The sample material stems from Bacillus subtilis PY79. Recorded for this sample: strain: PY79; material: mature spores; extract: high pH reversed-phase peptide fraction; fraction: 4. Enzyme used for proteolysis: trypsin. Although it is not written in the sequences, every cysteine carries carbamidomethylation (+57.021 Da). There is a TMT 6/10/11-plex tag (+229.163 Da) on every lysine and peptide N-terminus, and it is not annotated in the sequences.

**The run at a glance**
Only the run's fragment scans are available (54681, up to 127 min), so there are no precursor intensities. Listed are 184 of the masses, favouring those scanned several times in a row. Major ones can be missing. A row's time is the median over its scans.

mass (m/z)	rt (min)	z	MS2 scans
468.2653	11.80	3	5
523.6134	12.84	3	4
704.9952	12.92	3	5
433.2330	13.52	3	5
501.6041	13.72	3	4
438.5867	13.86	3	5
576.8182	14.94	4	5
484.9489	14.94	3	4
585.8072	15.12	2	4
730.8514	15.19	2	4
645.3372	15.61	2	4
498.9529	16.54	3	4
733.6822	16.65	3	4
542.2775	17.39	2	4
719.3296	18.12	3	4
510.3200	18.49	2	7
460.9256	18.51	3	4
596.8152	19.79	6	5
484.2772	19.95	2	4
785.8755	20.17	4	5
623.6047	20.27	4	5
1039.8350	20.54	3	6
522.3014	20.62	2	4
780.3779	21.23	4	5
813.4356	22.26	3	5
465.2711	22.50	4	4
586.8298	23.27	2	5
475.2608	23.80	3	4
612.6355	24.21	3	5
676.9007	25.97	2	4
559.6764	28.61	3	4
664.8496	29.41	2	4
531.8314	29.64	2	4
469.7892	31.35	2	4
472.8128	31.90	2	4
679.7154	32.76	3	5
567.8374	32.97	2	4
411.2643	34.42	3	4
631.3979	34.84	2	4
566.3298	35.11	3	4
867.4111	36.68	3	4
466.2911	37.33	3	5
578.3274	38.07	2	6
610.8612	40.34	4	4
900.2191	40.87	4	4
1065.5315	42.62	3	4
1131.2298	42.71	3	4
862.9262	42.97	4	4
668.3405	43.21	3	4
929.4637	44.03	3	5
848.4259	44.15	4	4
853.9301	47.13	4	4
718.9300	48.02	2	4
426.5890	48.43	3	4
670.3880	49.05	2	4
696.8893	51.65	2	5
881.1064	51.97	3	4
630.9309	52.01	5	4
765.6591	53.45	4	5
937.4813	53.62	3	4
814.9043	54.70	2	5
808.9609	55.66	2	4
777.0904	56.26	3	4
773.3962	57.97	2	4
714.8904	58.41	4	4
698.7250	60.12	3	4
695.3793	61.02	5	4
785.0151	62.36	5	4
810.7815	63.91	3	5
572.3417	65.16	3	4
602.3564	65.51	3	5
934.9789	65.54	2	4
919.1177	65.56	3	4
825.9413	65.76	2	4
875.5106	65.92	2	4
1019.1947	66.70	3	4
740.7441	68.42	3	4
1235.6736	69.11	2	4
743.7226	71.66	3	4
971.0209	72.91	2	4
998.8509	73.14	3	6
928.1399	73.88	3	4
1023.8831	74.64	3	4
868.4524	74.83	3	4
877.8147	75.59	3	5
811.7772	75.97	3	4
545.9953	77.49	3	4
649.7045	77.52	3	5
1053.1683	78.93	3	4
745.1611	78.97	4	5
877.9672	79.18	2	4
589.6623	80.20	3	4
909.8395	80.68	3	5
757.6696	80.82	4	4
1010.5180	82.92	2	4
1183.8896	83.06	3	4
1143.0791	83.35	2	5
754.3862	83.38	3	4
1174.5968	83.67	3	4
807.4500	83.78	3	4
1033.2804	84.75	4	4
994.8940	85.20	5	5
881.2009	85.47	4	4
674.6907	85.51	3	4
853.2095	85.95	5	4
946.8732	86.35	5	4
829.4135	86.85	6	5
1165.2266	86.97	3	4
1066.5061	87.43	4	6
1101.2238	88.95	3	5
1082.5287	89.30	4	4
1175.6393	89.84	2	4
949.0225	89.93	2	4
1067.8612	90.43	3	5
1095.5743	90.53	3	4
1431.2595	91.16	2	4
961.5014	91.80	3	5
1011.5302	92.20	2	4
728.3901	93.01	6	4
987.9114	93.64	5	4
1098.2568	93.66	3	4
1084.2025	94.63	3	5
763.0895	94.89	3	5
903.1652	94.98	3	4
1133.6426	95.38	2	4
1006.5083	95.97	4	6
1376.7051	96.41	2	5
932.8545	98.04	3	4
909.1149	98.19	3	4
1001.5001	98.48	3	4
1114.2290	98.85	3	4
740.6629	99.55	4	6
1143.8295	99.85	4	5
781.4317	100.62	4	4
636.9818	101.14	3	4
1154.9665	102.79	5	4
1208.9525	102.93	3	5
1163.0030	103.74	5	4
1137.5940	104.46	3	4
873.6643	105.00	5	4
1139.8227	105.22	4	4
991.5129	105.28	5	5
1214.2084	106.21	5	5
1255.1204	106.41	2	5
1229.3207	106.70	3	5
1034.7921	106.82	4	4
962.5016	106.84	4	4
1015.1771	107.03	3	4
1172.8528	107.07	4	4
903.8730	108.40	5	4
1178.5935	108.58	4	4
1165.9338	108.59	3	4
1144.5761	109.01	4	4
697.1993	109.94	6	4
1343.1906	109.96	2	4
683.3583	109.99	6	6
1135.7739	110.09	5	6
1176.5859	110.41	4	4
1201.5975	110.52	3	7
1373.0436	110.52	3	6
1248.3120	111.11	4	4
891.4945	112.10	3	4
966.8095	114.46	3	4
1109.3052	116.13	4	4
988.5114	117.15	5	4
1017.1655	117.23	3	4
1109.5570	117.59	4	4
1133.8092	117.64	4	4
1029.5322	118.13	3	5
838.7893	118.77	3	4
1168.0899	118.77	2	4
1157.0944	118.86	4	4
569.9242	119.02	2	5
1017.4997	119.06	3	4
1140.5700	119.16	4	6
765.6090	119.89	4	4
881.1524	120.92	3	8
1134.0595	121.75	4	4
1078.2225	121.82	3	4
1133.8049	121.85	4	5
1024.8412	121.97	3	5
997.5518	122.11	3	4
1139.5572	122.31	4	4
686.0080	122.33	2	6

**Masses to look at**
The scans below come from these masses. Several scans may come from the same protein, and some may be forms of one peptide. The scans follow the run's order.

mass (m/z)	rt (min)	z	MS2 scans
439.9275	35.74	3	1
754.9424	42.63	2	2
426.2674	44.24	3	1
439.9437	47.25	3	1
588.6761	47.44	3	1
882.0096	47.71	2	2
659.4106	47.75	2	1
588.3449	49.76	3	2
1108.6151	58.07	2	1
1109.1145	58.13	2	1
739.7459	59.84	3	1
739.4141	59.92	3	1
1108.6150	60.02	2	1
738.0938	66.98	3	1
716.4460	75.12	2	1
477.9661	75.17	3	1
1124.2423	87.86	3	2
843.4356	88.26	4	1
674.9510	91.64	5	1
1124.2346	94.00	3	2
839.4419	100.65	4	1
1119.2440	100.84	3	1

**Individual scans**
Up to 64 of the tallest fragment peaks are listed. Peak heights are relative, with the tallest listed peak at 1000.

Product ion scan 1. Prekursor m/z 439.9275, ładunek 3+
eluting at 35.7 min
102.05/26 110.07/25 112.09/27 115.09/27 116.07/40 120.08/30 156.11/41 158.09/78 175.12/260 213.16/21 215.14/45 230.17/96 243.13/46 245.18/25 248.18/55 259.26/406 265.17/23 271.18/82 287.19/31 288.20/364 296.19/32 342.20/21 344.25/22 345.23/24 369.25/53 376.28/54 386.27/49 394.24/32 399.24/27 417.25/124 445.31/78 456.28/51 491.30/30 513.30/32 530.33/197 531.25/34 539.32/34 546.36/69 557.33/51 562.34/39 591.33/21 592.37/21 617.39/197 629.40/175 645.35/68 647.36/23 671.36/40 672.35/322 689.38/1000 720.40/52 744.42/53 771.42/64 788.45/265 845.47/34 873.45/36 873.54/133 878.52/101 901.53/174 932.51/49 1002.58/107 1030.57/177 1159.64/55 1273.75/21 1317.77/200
Likeliest peptide: RSTDVLEIR (99%)
Source protein: Pyruvate kinase (pyk, P80885)
Annotated peaks: 102.05 -> immonium E, 112.09 -> immonium R-NH3, 158.09 -> y1-NH3, 175.12 -> y1, 213.16 -> internal VL, 215.14 -> internal LE-CO, 230.17 -> intact tag, 243.13 -> internal LE, 271.18 -> y2-NH3, 288.20 -> y2, 342.20 -> internal VLE, 386.27 -> b1, 399.24 -> y3-H2O, 417.25 -> y3, 445.31 -> a2, 456.28 -> b2-NH3, 513.30 -> y4-NH3, 530.33 -> y4, 546.36 -> a3, 557.33 -> b3-NH3, 629.40 -> y5, 672.35 -> b4-NH3, 689.38 -> b4, 744.42 -> y6, 771.42 -> b5-NH3, 788.45 -> b5, 845.47 -> y7, 873.54 -> a6, 901.53 -> b6, 932.51 -> y8, 1002.58 -> a7, 1030.57 -> b7, 1317.77 -> parent

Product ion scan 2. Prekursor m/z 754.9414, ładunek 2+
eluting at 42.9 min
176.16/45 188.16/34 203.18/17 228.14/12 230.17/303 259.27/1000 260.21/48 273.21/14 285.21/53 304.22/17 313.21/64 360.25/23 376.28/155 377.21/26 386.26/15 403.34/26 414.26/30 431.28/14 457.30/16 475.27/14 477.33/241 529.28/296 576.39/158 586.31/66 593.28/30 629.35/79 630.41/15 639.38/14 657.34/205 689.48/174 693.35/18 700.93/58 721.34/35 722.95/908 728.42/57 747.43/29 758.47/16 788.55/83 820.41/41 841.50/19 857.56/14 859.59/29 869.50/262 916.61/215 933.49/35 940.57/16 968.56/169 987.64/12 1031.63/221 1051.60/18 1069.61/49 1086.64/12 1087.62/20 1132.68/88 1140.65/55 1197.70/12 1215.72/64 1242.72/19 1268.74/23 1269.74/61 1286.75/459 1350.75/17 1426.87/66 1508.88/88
Likeliest peptide: M[Oxidation]TDGAVLVTK (99%)
Source protein: Pyruvate kinase (pyk, P80885)
Annotated peaks: 228.14 -> internal GAV, 230.17 -> intact tag, 376.28 -> y1, 377.21 -> b1, 386.26 -> y5-NH3++, 414.26 -> b2-CH4SO, 477.33 -> y2, 529.28 -> b3-CH4SO, 576.39 -> y3, 586.31 -> b4-CH4SO, 593.28 -> b3, 657.34 -> b5-CH4SO, 689.48 -> y4, 693.35 -> a5, 721.34 -> b5, 722.95 -> parent-CH4SO++, 788.55 -> y5, 820.41 -> b6, 859.59 -> y6, 869.50 -> b7-CH4SO, 916.61 -> y7, 933.49 -> b7, 968.56 -> b8-CH4SO, 1031.63 -> y8, 1069.61 -> b9-CH4SO, 1132.68 -> y9, 1508.88 -> parent

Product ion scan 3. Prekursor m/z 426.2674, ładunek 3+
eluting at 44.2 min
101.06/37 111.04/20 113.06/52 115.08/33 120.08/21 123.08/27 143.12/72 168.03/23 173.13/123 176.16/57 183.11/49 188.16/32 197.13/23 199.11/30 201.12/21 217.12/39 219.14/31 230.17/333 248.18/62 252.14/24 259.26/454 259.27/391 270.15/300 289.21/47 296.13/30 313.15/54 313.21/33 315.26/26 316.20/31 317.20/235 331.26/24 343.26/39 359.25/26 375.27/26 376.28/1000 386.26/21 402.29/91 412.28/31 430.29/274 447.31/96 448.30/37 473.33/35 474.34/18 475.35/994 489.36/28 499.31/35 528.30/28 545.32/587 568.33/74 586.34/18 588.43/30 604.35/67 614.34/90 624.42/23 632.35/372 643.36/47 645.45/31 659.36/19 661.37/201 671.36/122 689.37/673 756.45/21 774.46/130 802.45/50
Likeliest peptide: SLN[Deamidated]SGIVK (99%)
Source protein: Pyruvate kinase (pyk, P80885)
Annotated peaks: 230.17 -> intact tag, 289.21 -> a1, 317.20 -> b1, 359.25 -> y1-NH3, 376.28 -> y1, 402.29 -> a2, 412.28 -> b2-H2O, 430.29 -> b2, 475.35 -> y2, 545.32 -> b3, 588.43 -> y3, 604.35 -> a4, 614.34 -> b4-H2O, 632.35 -> b4, 645.45 -> y4, 661.37 -> a5, 671.36 -> b5-H2O, 689.37 -> b5, 774.46 -> a6, 802.45 -> b6

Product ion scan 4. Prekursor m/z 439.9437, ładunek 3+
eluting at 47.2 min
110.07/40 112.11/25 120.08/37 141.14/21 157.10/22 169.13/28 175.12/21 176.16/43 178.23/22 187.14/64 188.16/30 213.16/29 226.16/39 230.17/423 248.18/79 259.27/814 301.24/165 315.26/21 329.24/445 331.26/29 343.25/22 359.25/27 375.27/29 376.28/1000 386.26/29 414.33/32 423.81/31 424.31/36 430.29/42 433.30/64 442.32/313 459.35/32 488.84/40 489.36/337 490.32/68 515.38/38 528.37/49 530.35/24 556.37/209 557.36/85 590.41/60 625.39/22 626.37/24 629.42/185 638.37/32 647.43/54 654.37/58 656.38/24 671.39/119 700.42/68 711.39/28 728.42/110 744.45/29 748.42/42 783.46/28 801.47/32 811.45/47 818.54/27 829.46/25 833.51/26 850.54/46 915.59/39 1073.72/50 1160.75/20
Likeliest peptide: VLNN[Deamidated]GTLK (95%)
Source protein: Pyruvate kinase (pyk, P80885)
Annotated peaks: 230.17 -> intact tag, 301.24 -> a1, 329.24 -> b1, 359.25 -> y1-NH3, 376.28 -> y1, 414.33 -> a2, 424.31 -> b2-H2O, 442.32 -> b2, 489.36 -> y2, 528.37 -> a3, 556.37 -> b3, 590.41 -> y3, 629.42 -> y4-H2O, 647.43 -> y4, 654.37 -> b4-NH3, 671.39 -> b4, 700.42 -> a5, 711.39 -> b5-NH3, 728.42 -> b5, 744.45 -> y5-H2O, 801.47 -> a6, 811.45 -> b6-H2O, 829.46 -> b6

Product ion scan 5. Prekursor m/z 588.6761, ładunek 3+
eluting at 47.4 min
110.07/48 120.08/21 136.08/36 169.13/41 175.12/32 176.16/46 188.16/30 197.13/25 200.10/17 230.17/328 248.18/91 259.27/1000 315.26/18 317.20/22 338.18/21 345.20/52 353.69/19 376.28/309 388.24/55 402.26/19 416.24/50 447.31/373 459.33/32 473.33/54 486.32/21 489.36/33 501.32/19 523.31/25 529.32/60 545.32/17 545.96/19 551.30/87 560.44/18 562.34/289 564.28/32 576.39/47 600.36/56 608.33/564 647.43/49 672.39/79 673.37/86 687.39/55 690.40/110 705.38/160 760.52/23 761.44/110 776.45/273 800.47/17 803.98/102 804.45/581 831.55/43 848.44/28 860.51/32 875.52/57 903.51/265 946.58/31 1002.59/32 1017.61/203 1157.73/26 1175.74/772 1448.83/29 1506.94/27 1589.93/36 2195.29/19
Likeliest peptide: SAYGPVVVAQN[Deamidated]AK isolated at M+1 (90%)
Source protein: Pyruvate kinase (pyk, P80885)
Annotated peaks: 136.08 -> immonium Y, 169.13 -> internal PV-CO, 197.13 -> internal PV, 200.10 -> internal AQ, 230.17 -> intact tag, 317.20 -> b1, 376.28 -> y1, 388.24 -> b2, 447.31 -> y2, 523.31 -> a3, 545.32 -> y3-NH3, 551.30 -> b3, 562.34 -> y3, 608.33 -> b4, 672.39 -> y4-H2O, 673.37 -> y4-NH3, 690.40 -> y4, 705.38 -> b5, 761.44 -> y5, 776.45 -> a6, 804.45 -> b6, 860.51 -> y6, 875.52 -> a7, 903.51 -> b7, 1002.59 -> b8

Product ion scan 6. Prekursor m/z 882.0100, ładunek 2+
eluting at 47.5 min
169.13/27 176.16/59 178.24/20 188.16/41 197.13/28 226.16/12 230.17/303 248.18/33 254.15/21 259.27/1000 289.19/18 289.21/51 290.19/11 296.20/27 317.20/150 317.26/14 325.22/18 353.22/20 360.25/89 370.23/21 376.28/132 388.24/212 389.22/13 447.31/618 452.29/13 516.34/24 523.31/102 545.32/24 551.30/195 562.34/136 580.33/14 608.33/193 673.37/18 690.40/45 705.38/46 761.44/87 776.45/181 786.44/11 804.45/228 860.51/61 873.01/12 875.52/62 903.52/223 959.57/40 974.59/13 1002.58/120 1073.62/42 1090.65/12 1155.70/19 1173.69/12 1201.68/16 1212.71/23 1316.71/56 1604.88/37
Likeliest peptide: SAYGPVVVAQN[Deamidated]AK (99%)
Source protein: Pyruvate kinase (pyk, P80885)
Annotated peaks: 169.13 -> internal PV-CO, 197.13 -> internal PV, 230.17 -> intact tag, 254.15 -> internal GPV, 289.21 -> a1, 296.20 -> internal PVV, 317.20 -> b1, 353.22 -> internal GPVV, 360.25 -> a2, 370.23 -> b2-H2O, 376.28 -> y1, 388.24 -> b2, 447.31 -> y2, 523.31 -> a3, 545.32 -> y3-NH3, 551.30 -> b3, 562.34 -> y3, 580.33 -> a4, 608.33 -> b4, 673.37 -> y4-NH3, 690.40 -> y4, 705.38 -> b5, 761.44 -> y5, 776.45 -> a6, 786.44 -> b6-H2O, 804.45 -> b6, 860.51 -> y6, 873.01 -> parent-H2O++, 875.52 -> a7, 903.52 -> b7, 959.57 -> y7, 974.59 -> a8, 1002.58 -> b8, 1073.62 -> b9, 1155.70 -> y9, 1173.69 -> a10, 1201.68 -> b10, 1212.71 -> y10, 1316.71 -> b11

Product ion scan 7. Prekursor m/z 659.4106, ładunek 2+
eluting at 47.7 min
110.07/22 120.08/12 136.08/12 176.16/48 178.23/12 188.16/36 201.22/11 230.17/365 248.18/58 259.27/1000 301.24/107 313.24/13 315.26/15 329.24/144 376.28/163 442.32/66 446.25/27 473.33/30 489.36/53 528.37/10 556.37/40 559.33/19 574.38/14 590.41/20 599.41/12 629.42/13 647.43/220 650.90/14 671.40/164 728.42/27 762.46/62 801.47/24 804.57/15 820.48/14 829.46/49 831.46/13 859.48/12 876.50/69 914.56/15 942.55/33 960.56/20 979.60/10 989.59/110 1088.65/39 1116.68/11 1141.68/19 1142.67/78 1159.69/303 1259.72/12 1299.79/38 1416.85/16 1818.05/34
Same neutral mass as scan 4, in a different charge state. The peaks in common include scan 4's b3, b4, b5, b6, y1, y2, y3 and y4.
Likeliest peptide: VLNN[Deamidated]GTLK (99%)
Source protein: Pyruvate kinase (pyk, P80885)
Annotated peaks: 230.17 -> intact tag, 301.24 -> a1, 329.24 -> b1, 376.28 -> y1, 442.32 -> b2, 489.36 -> y2, 528.37 -> a3, 556.37 -> b3, 590.41 -> y3, 629.42 -> y4-H2O, 647.43 -> y4, 650.90 -> parent-NH3++, 671.40 -> b4, 728.42 -> b5, 762.46 -> y5, 801.47 -> a6, 829.46 -> b6, 859.48 -> y6-NH3, 876.50 -> y6, 914.56 -> a7, 942.55 -> b7, 989.59 -> y7

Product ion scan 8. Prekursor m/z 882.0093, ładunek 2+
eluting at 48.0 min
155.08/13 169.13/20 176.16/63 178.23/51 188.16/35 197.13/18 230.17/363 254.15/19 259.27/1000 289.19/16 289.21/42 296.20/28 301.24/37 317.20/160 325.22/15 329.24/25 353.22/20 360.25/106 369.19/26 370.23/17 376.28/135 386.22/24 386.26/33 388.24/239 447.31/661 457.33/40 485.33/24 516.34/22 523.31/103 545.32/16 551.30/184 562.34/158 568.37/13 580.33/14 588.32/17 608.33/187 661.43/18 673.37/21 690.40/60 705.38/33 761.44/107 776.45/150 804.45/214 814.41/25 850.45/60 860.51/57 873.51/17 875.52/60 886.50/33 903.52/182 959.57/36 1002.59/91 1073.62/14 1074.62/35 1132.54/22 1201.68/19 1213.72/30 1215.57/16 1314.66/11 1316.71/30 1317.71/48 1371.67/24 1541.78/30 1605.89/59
The same precursor as scan 6. Shared peaks include scan 6's b11, y1, y2, y3, y4, y5, y6 and y7.
Likeliest peptide: SAYGPVVVAQN[Deamidated]AK (99%)
Source protein: Pyruvate kinase (pyk, P80885)
Annotated peaks: 155.08 -> internal GP, 169.13 -> internal PV-CO, 197.13 -> internal PV, 230.17 -> intact tag, 254.15 -> internal GPV, 289.21 -> a1, 296.20 -> internal PVV, 317.20 -> b1, 353.22 -> internal GPVV, 360.25 -> a2, 370.23 -> b2-H2O, 376.28 -> y1, 388.24 -> b2, 447.31 -> y2, 523.31 -> a3, 545.32 -> y3-NH3, 551.30 -> b3, 562.34 -> y3, 580.33 -> a4, 608.33 -> b4, 673.37 -> y4-NH3, 690.40 -> y4, 705.38 -> b5, 761.44 -> y5, 776.45 -> a6, 804.45 -> b6, 860.51 -> y6, 875.52 -> a7, 903.52 -> b7, 959.57 -> y7, 1002.59 -> b8, 1073.62 -> b9, 1201.68 -> b10, 1316.71 -> b11, 1317.71 -> b11 isotope

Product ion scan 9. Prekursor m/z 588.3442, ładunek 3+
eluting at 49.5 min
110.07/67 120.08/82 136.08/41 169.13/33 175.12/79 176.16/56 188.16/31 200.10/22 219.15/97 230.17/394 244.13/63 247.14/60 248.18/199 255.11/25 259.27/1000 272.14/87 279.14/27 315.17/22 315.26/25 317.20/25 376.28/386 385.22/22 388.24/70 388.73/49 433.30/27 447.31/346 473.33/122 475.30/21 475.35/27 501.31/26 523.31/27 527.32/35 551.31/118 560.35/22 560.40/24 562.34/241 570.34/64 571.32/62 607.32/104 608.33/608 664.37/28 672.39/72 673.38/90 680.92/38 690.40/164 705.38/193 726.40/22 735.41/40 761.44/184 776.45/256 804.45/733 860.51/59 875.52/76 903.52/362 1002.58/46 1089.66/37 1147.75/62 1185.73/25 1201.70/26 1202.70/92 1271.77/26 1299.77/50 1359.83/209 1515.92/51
Same neutral mass as scan 6, at another charge, but 2 min later. The peaks in common include scan 6's b7, b8, y1, y2, y3, y4, y5 and y6.
Likeliest peptide: SAYGPVVVAQN[Deamidated]AK (99%)
Source protein: Pyruvate kinase (pyk, P80885)
Annotated peaks: 136.08 -> immonium Y, 200.10 -> internal AQ, 230.17 -> intact tag, 317.20 -> b1, 376.28 -> y1, 388.24 -> b2, 447.31 -> y2, 523.31 -> a3, 551.31 -> b3, 562.34 -> y3, 608.33 -> b4, 672.39 -> y4-H2O, 673.38 -> y4-NH3, 690.40 -> y4, 705.38 -> b5, 761.44 -> y5, 776.45 -> a6, 804.45 -> b6, 860.51 -> y6, 875.52 -> a7, 903.52 -> b7, 1002.58 -> b8

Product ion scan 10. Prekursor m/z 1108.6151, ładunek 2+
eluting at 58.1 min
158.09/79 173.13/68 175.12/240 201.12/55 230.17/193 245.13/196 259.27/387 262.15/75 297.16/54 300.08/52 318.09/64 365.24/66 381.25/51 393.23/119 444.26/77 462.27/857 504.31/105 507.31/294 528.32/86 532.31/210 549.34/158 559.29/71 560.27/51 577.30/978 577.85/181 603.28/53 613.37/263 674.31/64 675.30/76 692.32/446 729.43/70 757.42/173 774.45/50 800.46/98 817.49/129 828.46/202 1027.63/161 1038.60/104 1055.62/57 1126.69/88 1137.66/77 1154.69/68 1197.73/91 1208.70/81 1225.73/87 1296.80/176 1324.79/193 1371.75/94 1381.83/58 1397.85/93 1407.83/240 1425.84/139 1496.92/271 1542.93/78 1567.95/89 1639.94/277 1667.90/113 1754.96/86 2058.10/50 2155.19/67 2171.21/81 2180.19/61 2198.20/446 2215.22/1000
Likeliest peptide: YRPQAPIVAVTVN[Deamidated]DSISR (99%)
Source protein: Pyruvate kinase (pyk, P80885)
Annotated peaks: 158.09 -> y1-NH3, 173.13 -> internal VT-CO, 175.12 -> y1, 201.12 -> internal VT, 230.17 -> intact tag, 245.13 -> y2-NH3, 262.15 -> y2, 297.16 -> internal PQA, 300.08 -> internal N[Deamidated]DS-H2O, 318.09 -> internal N[Deamidated]DS, 365.24 -> a1, 381.25 -> internal APIV, 393.23 -> b1, 444.26 -> y4-H2O, 462.27 -> y4, 532.31 -> b2-NH3, 549.34 -> b2, 559.29 -> y5-H2O, 560.27 -> y5-NH3, 577.30 -> y5, 613.37 -> b9++, 674.31 -> y6-H2O, 675.30 -> y6-NH3, 692.32 -> y6, 757.42 -> b4-NH3, 774.45 -> b4, 828.46 -> b5-NH3, 1027.63 -> a7, 1038.60 -> b7-NH3, 1055.62 -> b7, 1126.69 -> a8, 1137.66 -> b8-NH3, 1154.69 -> b8, 1197.73 -> a9, 1208.70 -> b9-NH3, 1225.73 -> b9, 1296.80 -> a10, 1324.79 -> b10, 1371.75 -> y13, 1397.85 -> a11, 1407.83 -> b11-H2O, 1425.84 -> b11, 1639.94 -> b13, 1667.90 -> y16, 1754.96 -> b14

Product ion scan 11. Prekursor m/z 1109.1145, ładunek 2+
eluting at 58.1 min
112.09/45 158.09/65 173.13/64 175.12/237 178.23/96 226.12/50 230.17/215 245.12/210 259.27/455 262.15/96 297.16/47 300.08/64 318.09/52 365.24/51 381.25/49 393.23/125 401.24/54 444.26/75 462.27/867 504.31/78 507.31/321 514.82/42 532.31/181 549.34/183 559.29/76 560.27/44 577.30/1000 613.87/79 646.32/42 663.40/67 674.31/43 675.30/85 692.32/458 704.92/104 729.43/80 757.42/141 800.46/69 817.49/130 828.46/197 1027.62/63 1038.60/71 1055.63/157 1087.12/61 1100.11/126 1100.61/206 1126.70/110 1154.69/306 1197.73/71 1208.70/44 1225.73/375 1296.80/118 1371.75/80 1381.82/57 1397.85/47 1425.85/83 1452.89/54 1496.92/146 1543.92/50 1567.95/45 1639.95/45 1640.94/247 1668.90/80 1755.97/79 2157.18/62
Likeliest peptide: YRPQAPIVAVTVN[Deamidated]DSISR isolated at M+1 (90%)
Source protein: Pyruvate kinase (pyk, P80885)
Annotated peaks: 112.09 -> immonium R-NH3, 158.09 -> y1-NH3, 175.12 -> y1, 226.12 -> internal PQ, 230.17 -> intact tag, 245.12 -> y2-NH3, 262.15 -> y2, 297.16 -> internal PQA, 300.08 -> internal N[Deamidated]DS-H2O, 318.09 -> internal N[Deamidated]DS, 365.24 -> a1, 381.25 -> internal APIV, 393.23 -> b1, 444.26 -> y4-H2O, 462.27 -> y4, 532.31 -> b2-NH3, 549.34 -> b2, 559.29 -> y5-H2O, 560.27 -> y5-NH3, 577.30 -> y5, 674.31 -> y6-H2O, 675.30 -> y6-NH3, 692.32 -> y6, 757.42 -> b4-NH3, 828.46 -> b5-NH3, 1027.62 -> a7, 1038.60 -> b7-NH3, 1055.63 -> b7, 1100.11 -> parent-NH3++, 1100.61 -> parent-NH3++ isotope, 1126.70 -> a8, 1154.69 -> b8, 1197.73 -> a9, 1208.70 -> b9-NH3, 1225.73 -> b9, 1371.75 -> y13, 1397.85 -> a11, 1425.85 -> b11, 1639.95 -> b13, 1640.94 -> b13 isotope

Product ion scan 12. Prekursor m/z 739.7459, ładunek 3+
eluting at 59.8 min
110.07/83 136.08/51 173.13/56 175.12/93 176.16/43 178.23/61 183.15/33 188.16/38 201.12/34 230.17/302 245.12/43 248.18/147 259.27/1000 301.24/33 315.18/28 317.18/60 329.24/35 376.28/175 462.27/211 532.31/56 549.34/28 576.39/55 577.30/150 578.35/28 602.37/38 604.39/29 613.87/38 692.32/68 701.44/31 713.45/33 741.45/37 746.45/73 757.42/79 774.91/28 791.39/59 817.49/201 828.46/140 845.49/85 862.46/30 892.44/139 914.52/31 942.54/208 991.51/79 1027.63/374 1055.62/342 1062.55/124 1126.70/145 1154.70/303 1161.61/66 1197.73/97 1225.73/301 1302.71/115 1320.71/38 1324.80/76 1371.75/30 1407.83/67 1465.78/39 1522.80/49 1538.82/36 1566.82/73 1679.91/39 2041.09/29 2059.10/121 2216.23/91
Likeliest peptide: YRPQAPIVAVTVN[Deamidated]DSISR isolated at M+1 (90%)
Source protein: Pyruvate kinase (pyk, P80885)
Annotated peaks: 136.08 -> immonium Y, 173.13 -> internal VT-CO, 175.12 -> y1, 201.12 -> internal VT, 230.17 -> intact tag, 245.12 -> y2-NH3, 315.18 -> b3-NH3++, 462.27 -> y4, 532.31 -> b2-NH3, 549.34 -> b2, 577.30 -> y5, 692.32 -> y6, 757.42 -> b4-NH3, 791.39 -> y7, 817.49 -> a5, 828.46 -> b5-NH3, 845.49 -> b5, 892.44 -> y8, 942.54 -> b6, 991.51 -> y9, 1027.63 -> a7, 1055.62 -> b7, 1062.55 -> y10, 1126.70 -> a8, 1154.70 -> b8, 1161.61 -> y11, 1197.73 -> a9, 1225.73 -> b9, 1324.80 -> b10, 1371.75 -> y13, 1407.83 -> b11-H2O, 2216.23 -> parent

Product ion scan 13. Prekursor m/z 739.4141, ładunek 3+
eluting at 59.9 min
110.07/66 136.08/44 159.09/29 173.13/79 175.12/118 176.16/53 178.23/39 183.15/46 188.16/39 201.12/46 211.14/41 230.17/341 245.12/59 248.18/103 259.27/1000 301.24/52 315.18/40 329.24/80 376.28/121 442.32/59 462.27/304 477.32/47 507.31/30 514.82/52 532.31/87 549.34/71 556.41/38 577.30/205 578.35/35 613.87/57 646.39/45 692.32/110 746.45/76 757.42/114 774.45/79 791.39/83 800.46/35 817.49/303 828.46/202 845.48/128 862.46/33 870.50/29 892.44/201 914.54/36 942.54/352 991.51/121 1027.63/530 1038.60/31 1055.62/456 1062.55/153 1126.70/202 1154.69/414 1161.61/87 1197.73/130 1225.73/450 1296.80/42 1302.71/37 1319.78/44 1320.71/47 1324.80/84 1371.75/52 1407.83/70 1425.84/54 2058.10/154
The same neutral mass as scan 10, in a different charge state, but 2 min later. Shared peaks include scan 10's b9, b10, b11, y1, y4, y5, y6 and y13.
Likeliest peptide: YRPQAPIVAVTVN[Deamidated]DSISR (99%)
Source protein: Pyruvate kinase (pyk, P80885)
Annotated peaks: 136.08 -> immonium Y, 173.13 -> internal VT-CO, 175.12 -> y1, 183.15 -> internal PI-CO, 201.12 -> internal VT, 211.14 -> internal PI, 230.17 -> intact tag, 245.12 -> y2-NH3, 315.18 -> b3-NH3++, 462.27 -> y4, 532.31 -> b2-NH3, 549.34 -> b2, 577.30 -> y5, 646.39 -> b3, 692.32 -> y6, 746.45 -> a4, 757.42 -> b4-NH3, 774.45 -> b4, 791.39 -> y7, 817.49 -> a5, 828.46 -> b5-NH3, 845.48 -> b5, 892.44 -> y8, 914.54 -> a6, 942.54 -> b6, 991.51 -> y9, 1027.63 -> a7, 1038.60 -> b7-NH3, 1055.62 -> b7, 1062.55 -> y10, 1126.70 -> a8, 1154.69 -> b8, 1161.61 -> y11, 1197.73 -> a9, 1225.73 -> b9, 1296.80 -> a10, 1324.80 -> b10, 1371.75 -> y13, 1407.83 -> b11-H2O, 1425.84 -> b11

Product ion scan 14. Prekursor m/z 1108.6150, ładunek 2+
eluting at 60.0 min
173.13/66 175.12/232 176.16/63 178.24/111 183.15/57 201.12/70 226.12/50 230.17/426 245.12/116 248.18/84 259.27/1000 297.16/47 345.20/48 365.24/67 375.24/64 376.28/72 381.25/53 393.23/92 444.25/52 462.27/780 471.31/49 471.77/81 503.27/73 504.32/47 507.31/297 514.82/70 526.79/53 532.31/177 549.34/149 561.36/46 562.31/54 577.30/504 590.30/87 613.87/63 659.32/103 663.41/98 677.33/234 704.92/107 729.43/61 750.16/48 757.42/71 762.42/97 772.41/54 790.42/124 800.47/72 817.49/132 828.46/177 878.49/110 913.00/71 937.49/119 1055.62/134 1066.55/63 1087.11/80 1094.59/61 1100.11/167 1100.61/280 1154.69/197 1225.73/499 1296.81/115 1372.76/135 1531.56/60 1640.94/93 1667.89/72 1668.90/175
The same precursor as scan 10, but 2 min later. Shared peaks include scan 10's b2, b7, b8, b9, y1, y4, y5 and y16.
Likeliest peptide: YRPQAPIVAVTVN[Deamidated]DSISR (90%)
Source protein: Pyruvate kinase (pyk, P80885)
Annotated peaks: 173.13 -> internal VT-CO, 175.12 -> y1, 201.12 -> internal VT, 226.12 -> internal PQ, 230.17 -> intact tag, 245.12 -> y2-NH3, 297.16 -> internal PQA, 365.24 -> a1, 375.24 -> y3, 381.25 -> internal APIV, 393.23 -> b1, 444.25 -> y4-H2O, 462.27 -> y4, 532.31 -> b2-NH3, 549.34 -> b2, 577.30 -> y5, 757.42 -> b4-NH3, 828.46 -> b5-NH3, 913.00 -> b15-NH3++, 1055.62 -> b7, 1100.11 -> parent-NH3++, 1100.61 -> parent-NH3++ isotope, 1154.69 -> b8, 1225.73 -> b9, 1667.89 -> y16

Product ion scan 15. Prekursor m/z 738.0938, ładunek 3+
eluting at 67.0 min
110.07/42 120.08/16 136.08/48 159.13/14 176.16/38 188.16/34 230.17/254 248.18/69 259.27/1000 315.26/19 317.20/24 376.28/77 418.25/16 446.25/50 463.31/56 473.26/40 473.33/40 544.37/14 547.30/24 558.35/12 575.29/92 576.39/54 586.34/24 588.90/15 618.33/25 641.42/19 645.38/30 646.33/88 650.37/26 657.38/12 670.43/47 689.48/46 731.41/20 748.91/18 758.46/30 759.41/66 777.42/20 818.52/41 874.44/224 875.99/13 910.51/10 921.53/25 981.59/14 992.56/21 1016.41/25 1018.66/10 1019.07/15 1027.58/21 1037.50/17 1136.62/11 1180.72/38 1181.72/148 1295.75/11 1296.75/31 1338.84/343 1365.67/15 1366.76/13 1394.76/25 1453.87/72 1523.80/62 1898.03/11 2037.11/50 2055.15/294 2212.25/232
Likeliest peptide: SEEALN[Deamidated]YKEILSK (99%)
Source protein: Pyruvate kinase (pyk, P80885)
Annotated peaks: 136.08 -> immonium Y, 230.17 -> intact tag, 317.20 -> b1, 376.28 -> y1, 418.25 -> a2, 446.25 -> b2, 463.31 -> y2, 547.30 -> a3, 575.29 -> b3, 576.39 -> y3, 618.33 -> a4, 646.33 -> b4, 650.37 -> internal YKE, 689.48 -> y4, 731.41 -> a5, 759.41 -> b5, 818.52 -> y5, 874.44 -> b6, 1037.50 -> b7, 1338.84 -> y7, 1366.76 -> a8, 1394.76 -> b8, 1453.87 -> y8, 1523.80 -> b9

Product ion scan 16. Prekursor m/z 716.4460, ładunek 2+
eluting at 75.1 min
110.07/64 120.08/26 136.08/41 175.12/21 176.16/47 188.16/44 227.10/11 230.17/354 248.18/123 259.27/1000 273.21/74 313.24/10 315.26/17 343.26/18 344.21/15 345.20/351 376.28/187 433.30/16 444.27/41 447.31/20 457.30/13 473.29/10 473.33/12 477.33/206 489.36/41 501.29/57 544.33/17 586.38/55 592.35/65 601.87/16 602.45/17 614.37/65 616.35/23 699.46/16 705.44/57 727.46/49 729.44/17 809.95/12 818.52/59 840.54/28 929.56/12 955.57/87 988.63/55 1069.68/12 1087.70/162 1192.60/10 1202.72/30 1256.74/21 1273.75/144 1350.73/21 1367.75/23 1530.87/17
Likeliest peptide: N[Deamidated]VGILLDTK (99%)
Source protein: Pyruvate kinase (pyk, P80885)
Annotated peaks: 230.17 -> intact tag, 344.21 -> y4-H2O++, 345.20 -> b1, 376.28 -> y1, 444.27 -> b2, 457.30 -> y6-H2O++, 473.29 -> a3, 477.33 -> y2, 501.29 -> b3, 586.38 -> a4, 592.35 -> y3, 614.37 -> b4, 699.46 -> a5, 705.44 -> y4, 727.46 -> b5, 818.52 -> y5, 840.54 -> b6, 955.57 -> b7, 988.63 -> y7, 1069.68 -> y8-H2O, 1087.70 -> y8

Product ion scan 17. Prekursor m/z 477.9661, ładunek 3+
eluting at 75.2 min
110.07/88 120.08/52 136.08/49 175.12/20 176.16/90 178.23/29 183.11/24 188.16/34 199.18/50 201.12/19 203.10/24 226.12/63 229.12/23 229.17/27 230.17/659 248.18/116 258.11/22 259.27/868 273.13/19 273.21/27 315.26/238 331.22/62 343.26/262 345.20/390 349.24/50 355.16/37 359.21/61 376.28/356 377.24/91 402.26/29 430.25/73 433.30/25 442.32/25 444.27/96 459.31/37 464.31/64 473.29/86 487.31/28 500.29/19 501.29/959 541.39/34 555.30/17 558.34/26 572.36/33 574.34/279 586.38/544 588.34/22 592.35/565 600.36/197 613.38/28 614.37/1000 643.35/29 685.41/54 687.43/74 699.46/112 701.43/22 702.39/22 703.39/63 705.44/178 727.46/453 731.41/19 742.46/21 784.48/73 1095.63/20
Same neutral mass as scan 16, in a different charge state and at about the same time. Recurring here: that scan's b1, b2, b3, b4, b5, y1, y3 and y4.
Likeliest peptide: N[Deamidated]VGILLDTK (99%)
Source protein: Pyruvate kinase (pyk, P80885)
Annotated peaks: 201.12 -> internal LD-CO, 229.12 -> internal LD, 230.17 -> intact tag, 345.20 -> b1, 376.28 -> y1, 444.27 -> b2, 459.31 -> y2-H2O, 473.29 -> a3, 501.29 -> b3, 574.34 -> y3-H2O, 586.38 -> a4, 592.35 -> y3, 614.37 -> b4, 687.43 -> y4-H2O, 699.46 -> a5, 705.44 -> y4, 727.46 -> b5

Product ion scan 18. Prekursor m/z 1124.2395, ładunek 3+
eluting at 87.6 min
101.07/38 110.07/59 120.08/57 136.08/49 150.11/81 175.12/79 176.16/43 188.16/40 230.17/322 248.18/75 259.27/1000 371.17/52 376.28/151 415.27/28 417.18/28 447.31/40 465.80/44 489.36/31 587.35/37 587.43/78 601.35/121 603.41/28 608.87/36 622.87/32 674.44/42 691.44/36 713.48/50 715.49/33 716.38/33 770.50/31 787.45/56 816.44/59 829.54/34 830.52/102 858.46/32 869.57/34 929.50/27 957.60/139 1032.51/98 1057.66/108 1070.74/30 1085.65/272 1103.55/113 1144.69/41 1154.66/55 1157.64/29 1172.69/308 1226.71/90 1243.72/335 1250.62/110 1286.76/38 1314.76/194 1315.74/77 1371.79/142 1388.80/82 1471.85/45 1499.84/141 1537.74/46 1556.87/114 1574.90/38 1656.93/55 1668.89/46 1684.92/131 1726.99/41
Likeliest peptide: KQNQQSAAGQGQFGTEFASETDAQQVR isolated at M+1 (90%)
Source protein: Small, acid-soluble spore protein gamma-type (sspE, P07784) (or a close relative)
Annotated peaks: 101.07 -> immonium Q, 120.08 -> immonium F, 175.12 -> y1, 230.17 -> intact tag, 371.17 -> internal QNQ, 415.27 -> b3++, 587.43 -> b1, 601.35 -> y5, 715.49 -> b2, 716.38 -> y6, 829.54 -> b3, 957.60 -> b4, 1057.66 -> a5, 1085.65 -> b5, 1144.69 -> a6, 1154.66 -> b6-H2O, 1172.69 -> b6, 1226.71 -> b7-NH3, 1243.72 -> b7, 1286.76 -> a8, 1314.76 -> b8, 1371.79 -> b9, 1471.85 -> a10, 1499.84 -> b10, 1556.87 -> b11, 1656.93 -> a12, 1684.92 -> b12

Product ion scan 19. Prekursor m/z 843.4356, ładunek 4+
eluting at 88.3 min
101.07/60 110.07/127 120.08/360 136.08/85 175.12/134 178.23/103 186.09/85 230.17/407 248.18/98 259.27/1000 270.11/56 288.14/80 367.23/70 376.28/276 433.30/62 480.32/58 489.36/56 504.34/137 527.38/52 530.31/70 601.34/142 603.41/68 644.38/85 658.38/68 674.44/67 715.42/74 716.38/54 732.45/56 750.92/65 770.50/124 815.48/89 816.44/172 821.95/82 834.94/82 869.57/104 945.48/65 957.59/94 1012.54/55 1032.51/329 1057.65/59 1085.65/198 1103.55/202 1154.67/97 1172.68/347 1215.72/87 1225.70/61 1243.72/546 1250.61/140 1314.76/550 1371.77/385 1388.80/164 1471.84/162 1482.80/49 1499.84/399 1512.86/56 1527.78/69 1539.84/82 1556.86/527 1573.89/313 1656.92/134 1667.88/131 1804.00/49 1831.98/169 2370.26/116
Likeliest peptide: LALVSGVFAESGQNASSTDEM[Oxidation]LEDAVQK (90%)
Source protein: Pyruvate kinase (pyk, P80885)
Annotated peaks: 101.07 -> immonium Q, 120.08 -> immonium F, 230.17 -> intact tag, 376.28 -> y1, 504.34 -> y2, 527.38 -> b3, 603.41 -> y3, 674.44 -> y4, 770.50 -> b6, 869.57 -> b7
Further peaks fit a co-eluting peptide: KQNQQSAAGQGQFGTEFASETNAQQVR [z=4] - 175.12 -> y1, 530.31 -> y4, 601.34 -> y5, 816.44 -> y7, 945.48 -> y8, 957.59 -> b4, 1032.51 -> y9, 1085.65 -> b5, 1103.55 -> y10, 1172.68 -> b6, 1243.72 -> b7, 1250.61 -> y11, 1314.76 -> b8, 1499.84 -> b10, 1556.86 -> b11, 1831.98 -> b13

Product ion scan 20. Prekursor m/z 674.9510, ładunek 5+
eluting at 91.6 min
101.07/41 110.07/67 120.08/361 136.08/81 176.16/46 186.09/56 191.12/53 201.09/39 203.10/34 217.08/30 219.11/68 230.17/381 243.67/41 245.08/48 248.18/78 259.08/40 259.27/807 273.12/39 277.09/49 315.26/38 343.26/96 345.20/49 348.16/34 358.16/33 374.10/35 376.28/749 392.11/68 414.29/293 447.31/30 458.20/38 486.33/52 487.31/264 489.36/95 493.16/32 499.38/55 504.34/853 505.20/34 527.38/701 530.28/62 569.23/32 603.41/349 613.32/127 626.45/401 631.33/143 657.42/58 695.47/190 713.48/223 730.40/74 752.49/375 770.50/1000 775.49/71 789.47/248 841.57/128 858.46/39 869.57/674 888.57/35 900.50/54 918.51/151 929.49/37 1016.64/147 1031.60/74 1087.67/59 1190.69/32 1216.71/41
The same neutral mass as scan 19, at another charge, but 3 min later. The peaks in common include that scan's b3, b6, b7, y1, y2 and y3.
Likeliest peptide: LALVSGVFAESGQNASSTDEM[Oxidation]LEDAVQK (99%)
Source protein: Pyruvate kinase (pyk, P80885)
Annotated peaks: 101.07 -> immonium Q, 120.08 -> immonium F, 186.09 -> internal GQ, 191.12 -> internal FA-CO, 201.09 -> internal AE, 217.08 -> internal ES, 219.11 -> internal FA, 230.17 -> intact tag, 245.08 -> internal DE, 259.08 -> internal EM[Oxidation]-H2O, 273.12 -> internal SGQ, 277.09 -> internal EM[Oxidation], 315.26 -> a1, 343.26 -> b1, 348.16 -> internal FAE, 358.16 -> internal LED, 374.10 -> internal DEM[Oxidation]-H2O, 376.28 -> y1, 392.11 -> internal DEM[Oxidation], 414.29 -> b2, 486.33 -> y2-H2O, 487.31 -> y2-NH3, 493.16 -> internal TDEM[Oxidation], 499.38 -> a3, 504.34 -> y2, 505.20 -> internal DEM[Oxidation]L, 527.38 -> b3, 603.41 -> y3, 626.45 -> b4, 657.42 -> y4-NH3, 695.47 -> b5-H2O, 713.48 -> b5, 752.49 -> b6-H2O, 770.50 -> b6, 789.47 -> y5, 841.57 -> a7, 869.57 -> b7, 900.50 -> y6-H2O, 918.51 -> y6, 1016.64 -> b8, 1031.60 -> y7, 1087.67 -> b9, 1216.71 -> b10

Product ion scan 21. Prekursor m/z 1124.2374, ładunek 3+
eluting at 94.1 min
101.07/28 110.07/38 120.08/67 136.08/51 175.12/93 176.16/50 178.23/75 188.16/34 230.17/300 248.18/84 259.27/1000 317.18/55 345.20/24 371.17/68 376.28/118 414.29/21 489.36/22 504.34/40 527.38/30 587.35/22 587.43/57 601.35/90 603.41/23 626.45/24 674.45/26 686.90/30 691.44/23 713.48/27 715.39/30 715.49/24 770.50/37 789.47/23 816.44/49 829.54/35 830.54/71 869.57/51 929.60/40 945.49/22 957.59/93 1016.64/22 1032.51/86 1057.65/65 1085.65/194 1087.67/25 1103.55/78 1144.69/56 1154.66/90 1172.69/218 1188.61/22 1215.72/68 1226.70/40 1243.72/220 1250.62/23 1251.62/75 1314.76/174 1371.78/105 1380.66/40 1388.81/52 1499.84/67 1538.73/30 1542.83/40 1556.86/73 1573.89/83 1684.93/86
The same neutral mass as scan 19, at another charge, but 6 min later. The peaks in common include that scan's b3, b6, b7, y1, y2, y3 and y4.
Likeliest peptide: LALVSGVFAESGQNASSTDEM[Oxidation]LEDAVQK (90%); or KQNQQSAAGQGQFGTEFASETDAQQVR isolated at M+1 (5%)
The evidence is split between these peptides.
Source protein: Pyruvate kinase (pyk, P80885)
Annotated peaks (first sequence): 101.07 -> immonium Q, 120.08 -> immonium F, 230.17 -> intact tag, 376.28 -> y1, 414.29 -> b2, 504.34 -> y2, 527.38 -> b3, 603.41 -> y3, 626.45 -> b4, 674.45 -> y4, 713.48 -> b5, 770.50 -> b6, 789.47 -> y5, 869.57 -> b7, 1016.64 -> b8, 1087.67 -> b9
Further peaks fit a co-eluting peptide: KQNQQSAAGQGQFGTEFASETNAQQVR [z=3] - 175.12 -> y1, 601.35 -> y5, 715.39 -> y6, 715.49 -> b2, 816.44 -> y7, 829.54 -> b3, 957.59 -> b4, 1032.51 -> y9, 1085.65 -> b5, 1103.55 -> y10, 1172.69 -> b6, 1243.72 -> b7, 1250.62 -> y11, 1314.76 -> b8, 1371.78 -> b9, 1499.84 -> b10, 1556.86 -> b11, 1684.93 -> b12

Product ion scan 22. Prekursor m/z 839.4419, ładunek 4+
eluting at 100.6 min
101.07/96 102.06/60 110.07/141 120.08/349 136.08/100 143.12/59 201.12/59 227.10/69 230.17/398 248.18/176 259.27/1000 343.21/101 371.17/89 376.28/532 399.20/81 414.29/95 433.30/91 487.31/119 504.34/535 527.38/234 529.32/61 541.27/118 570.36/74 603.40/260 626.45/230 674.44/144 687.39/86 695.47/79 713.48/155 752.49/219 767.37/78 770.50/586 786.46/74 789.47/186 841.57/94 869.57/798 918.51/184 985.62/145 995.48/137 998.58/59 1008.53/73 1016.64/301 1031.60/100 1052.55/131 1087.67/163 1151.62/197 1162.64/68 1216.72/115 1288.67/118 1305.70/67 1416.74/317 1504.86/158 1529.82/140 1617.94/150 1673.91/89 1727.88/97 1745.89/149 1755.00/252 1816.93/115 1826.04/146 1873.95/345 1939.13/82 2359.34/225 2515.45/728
Compared with scan 21, the neutral mass is about 15.95 Da lighter. Shared peaks include scan 21's b7, b8, b9, y1, y2, y3, y4 and y5.
Likeliest peptide: LALVSGVFAESGQNASSTDEMLEDAVQK (90%)
Source protein: Pyruvate kinase (pyk, P80885)
Annotated peaks: 101.07 -> immonium Q, 102.06 -> immonium E, 120.08 -> immonium F, 230.17 -> intact tag, 371.17 -> internal GQNA, 376.28 -> y1, 414.29 -> b2, 487.31 -> y2-NH3, 504.34 -> y2, 527.38 -> b3, 603.40 -> y3, 626.45 -> b4, 674.44 -> y4, 695.47 -> b5-H2O, 713.48 -> b5, 752.49 -> b6-H2O, 770.50 -> b6, 789.47 -> y5, 841.57 -> a7, 869.57 -> b7, 918.51 -> y6, 1016.64 -> b8, 1031.60 -> y7, 1087.67 -> b9, 1162.64 -> y8, 1216.72 -> b10, 1673.91 -> b15

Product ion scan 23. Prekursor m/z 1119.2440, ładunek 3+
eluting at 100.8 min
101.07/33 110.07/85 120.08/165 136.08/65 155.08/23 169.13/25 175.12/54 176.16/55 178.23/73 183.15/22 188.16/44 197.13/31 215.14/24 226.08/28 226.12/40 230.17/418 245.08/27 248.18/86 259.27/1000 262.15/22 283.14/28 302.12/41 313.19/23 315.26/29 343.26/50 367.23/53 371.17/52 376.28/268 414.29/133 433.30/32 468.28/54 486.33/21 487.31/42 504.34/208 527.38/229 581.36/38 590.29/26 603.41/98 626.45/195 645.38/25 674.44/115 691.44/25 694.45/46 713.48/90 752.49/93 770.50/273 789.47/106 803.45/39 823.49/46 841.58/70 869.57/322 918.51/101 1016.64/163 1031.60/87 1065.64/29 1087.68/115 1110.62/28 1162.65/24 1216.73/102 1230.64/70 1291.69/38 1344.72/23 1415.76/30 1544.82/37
Likeliest peptide: LALVSGVFAESGQNASSTDEMLEDAVQK isolated at M+1 (95%)
Source protein: Pyruvate kinase (pyk, P80885)
Annotated peaks: 101.07 -> immonium Q, 120.08 -> immonium F, 230.17 -> intact tag, 245.08 -> internal DE, 315.26 -> a1, 343.26 -> b1, 371.17 -> internal GQNA, 376.28 -> y1, 414.29 -> b2, 486.33 -> y2-H2O, 487.31 -> y2-NH3, 504.34 -> y2, 527.38 -> b3, 603.41 -> y3, 626.45 -> b4, 674.44 -> y4, 713.48 -> b5, 752.49 -> b6-H2O, 770.50 -> b6, 789.47 -> y5, 841.58 -> a7, 869.57 -> b7, 918.51 -> y6, 1016.64 -> b8, 1031.60 -> y7, 1087.68 -> b9, 1162.65 -> y8, 1216.73 -> b10, 1291.69 -> y9

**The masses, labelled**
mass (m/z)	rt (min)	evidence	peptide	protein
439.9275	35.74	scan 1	RSTDVLEIR	pyk
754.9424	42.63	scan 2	M[Oxidation]TDGAVLVTK	pyk
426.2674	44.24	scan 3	SLN[Deamidated]SGIVK	pyk
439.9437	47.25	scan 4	VLNN[Deamidated]GTLK	pyk
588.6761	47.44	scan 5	SAYGPVVVAQN[Deamidated]AK isolated at M+1	pyk
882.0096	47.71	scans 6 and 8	SAYGPVVVAQN[Deamidated]AK	pyk
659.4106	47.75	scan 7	VLNN[Deamidated]GTLK	pyk
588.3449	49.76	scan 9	SAYGPVVVAQN[Deamidated]AK	pyk
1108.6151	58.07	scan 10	YRPQAPIVAVTVN[Deamidated]DSISR	pyk
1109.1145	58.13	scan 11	YRPQAPIVAVTVN[Deamidated]DSISR isolated at M+1	pyk
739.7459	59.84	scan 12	YRPQAPIVAVTVN[Deamidated]DSISR isolated at M+1	pyk
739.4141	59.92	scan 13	YRPQAPIVAVTVN[Deamidated]DSISR	pyk
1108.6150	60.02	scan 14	YRPQAPIVAVTVN[Deamidated]DSISR	pyk
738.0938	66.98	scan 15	SEEALN[Deamidated]YKEILSK	pyk
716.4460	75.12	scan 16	N[Deamidated]VGILLDTK	pyk
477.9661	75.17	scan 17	N[Deamidated]VGILLDTK	pyk
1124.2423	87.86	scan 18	KQNQQSAAGQGQFGTEFASETDAQQVR isolated at M+1	sspE (or a close relative)
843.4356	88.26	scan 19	LALVSGVFAESGQNASSTDEM[Oxidation]LEDAVQK	pyk
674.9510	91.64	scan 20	LALVSGVFAESGQNASSTDEM[Oxidation]LEDAVQK	pyk
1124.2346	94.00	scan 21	LALVSGVFAESGQNASSTDEM[Oxidation]LEDAVQK	pyk
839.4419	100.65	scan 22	LALVSGVFAESGQNASSTDEMLEDAVQK	pyk
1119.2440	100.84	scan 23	LALVSGVFAESGQNASSTDEMLEDAVQK isolated at M+1	pyk

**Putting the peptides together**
- Scans 1, 2, 3, 4, 5, 6, 7, 8, 9, 10, 11, 12, 13, 14, 15, 16, 17, 19, 20, 21, 22 and 23: 9 peptides of Pyruvate kinase (pyk, P80885). These scans cover residues 60-68, 146-153, 196-204, 335-347, 392-409, 411-446, 486-498 and 504-513 of its 585 residues.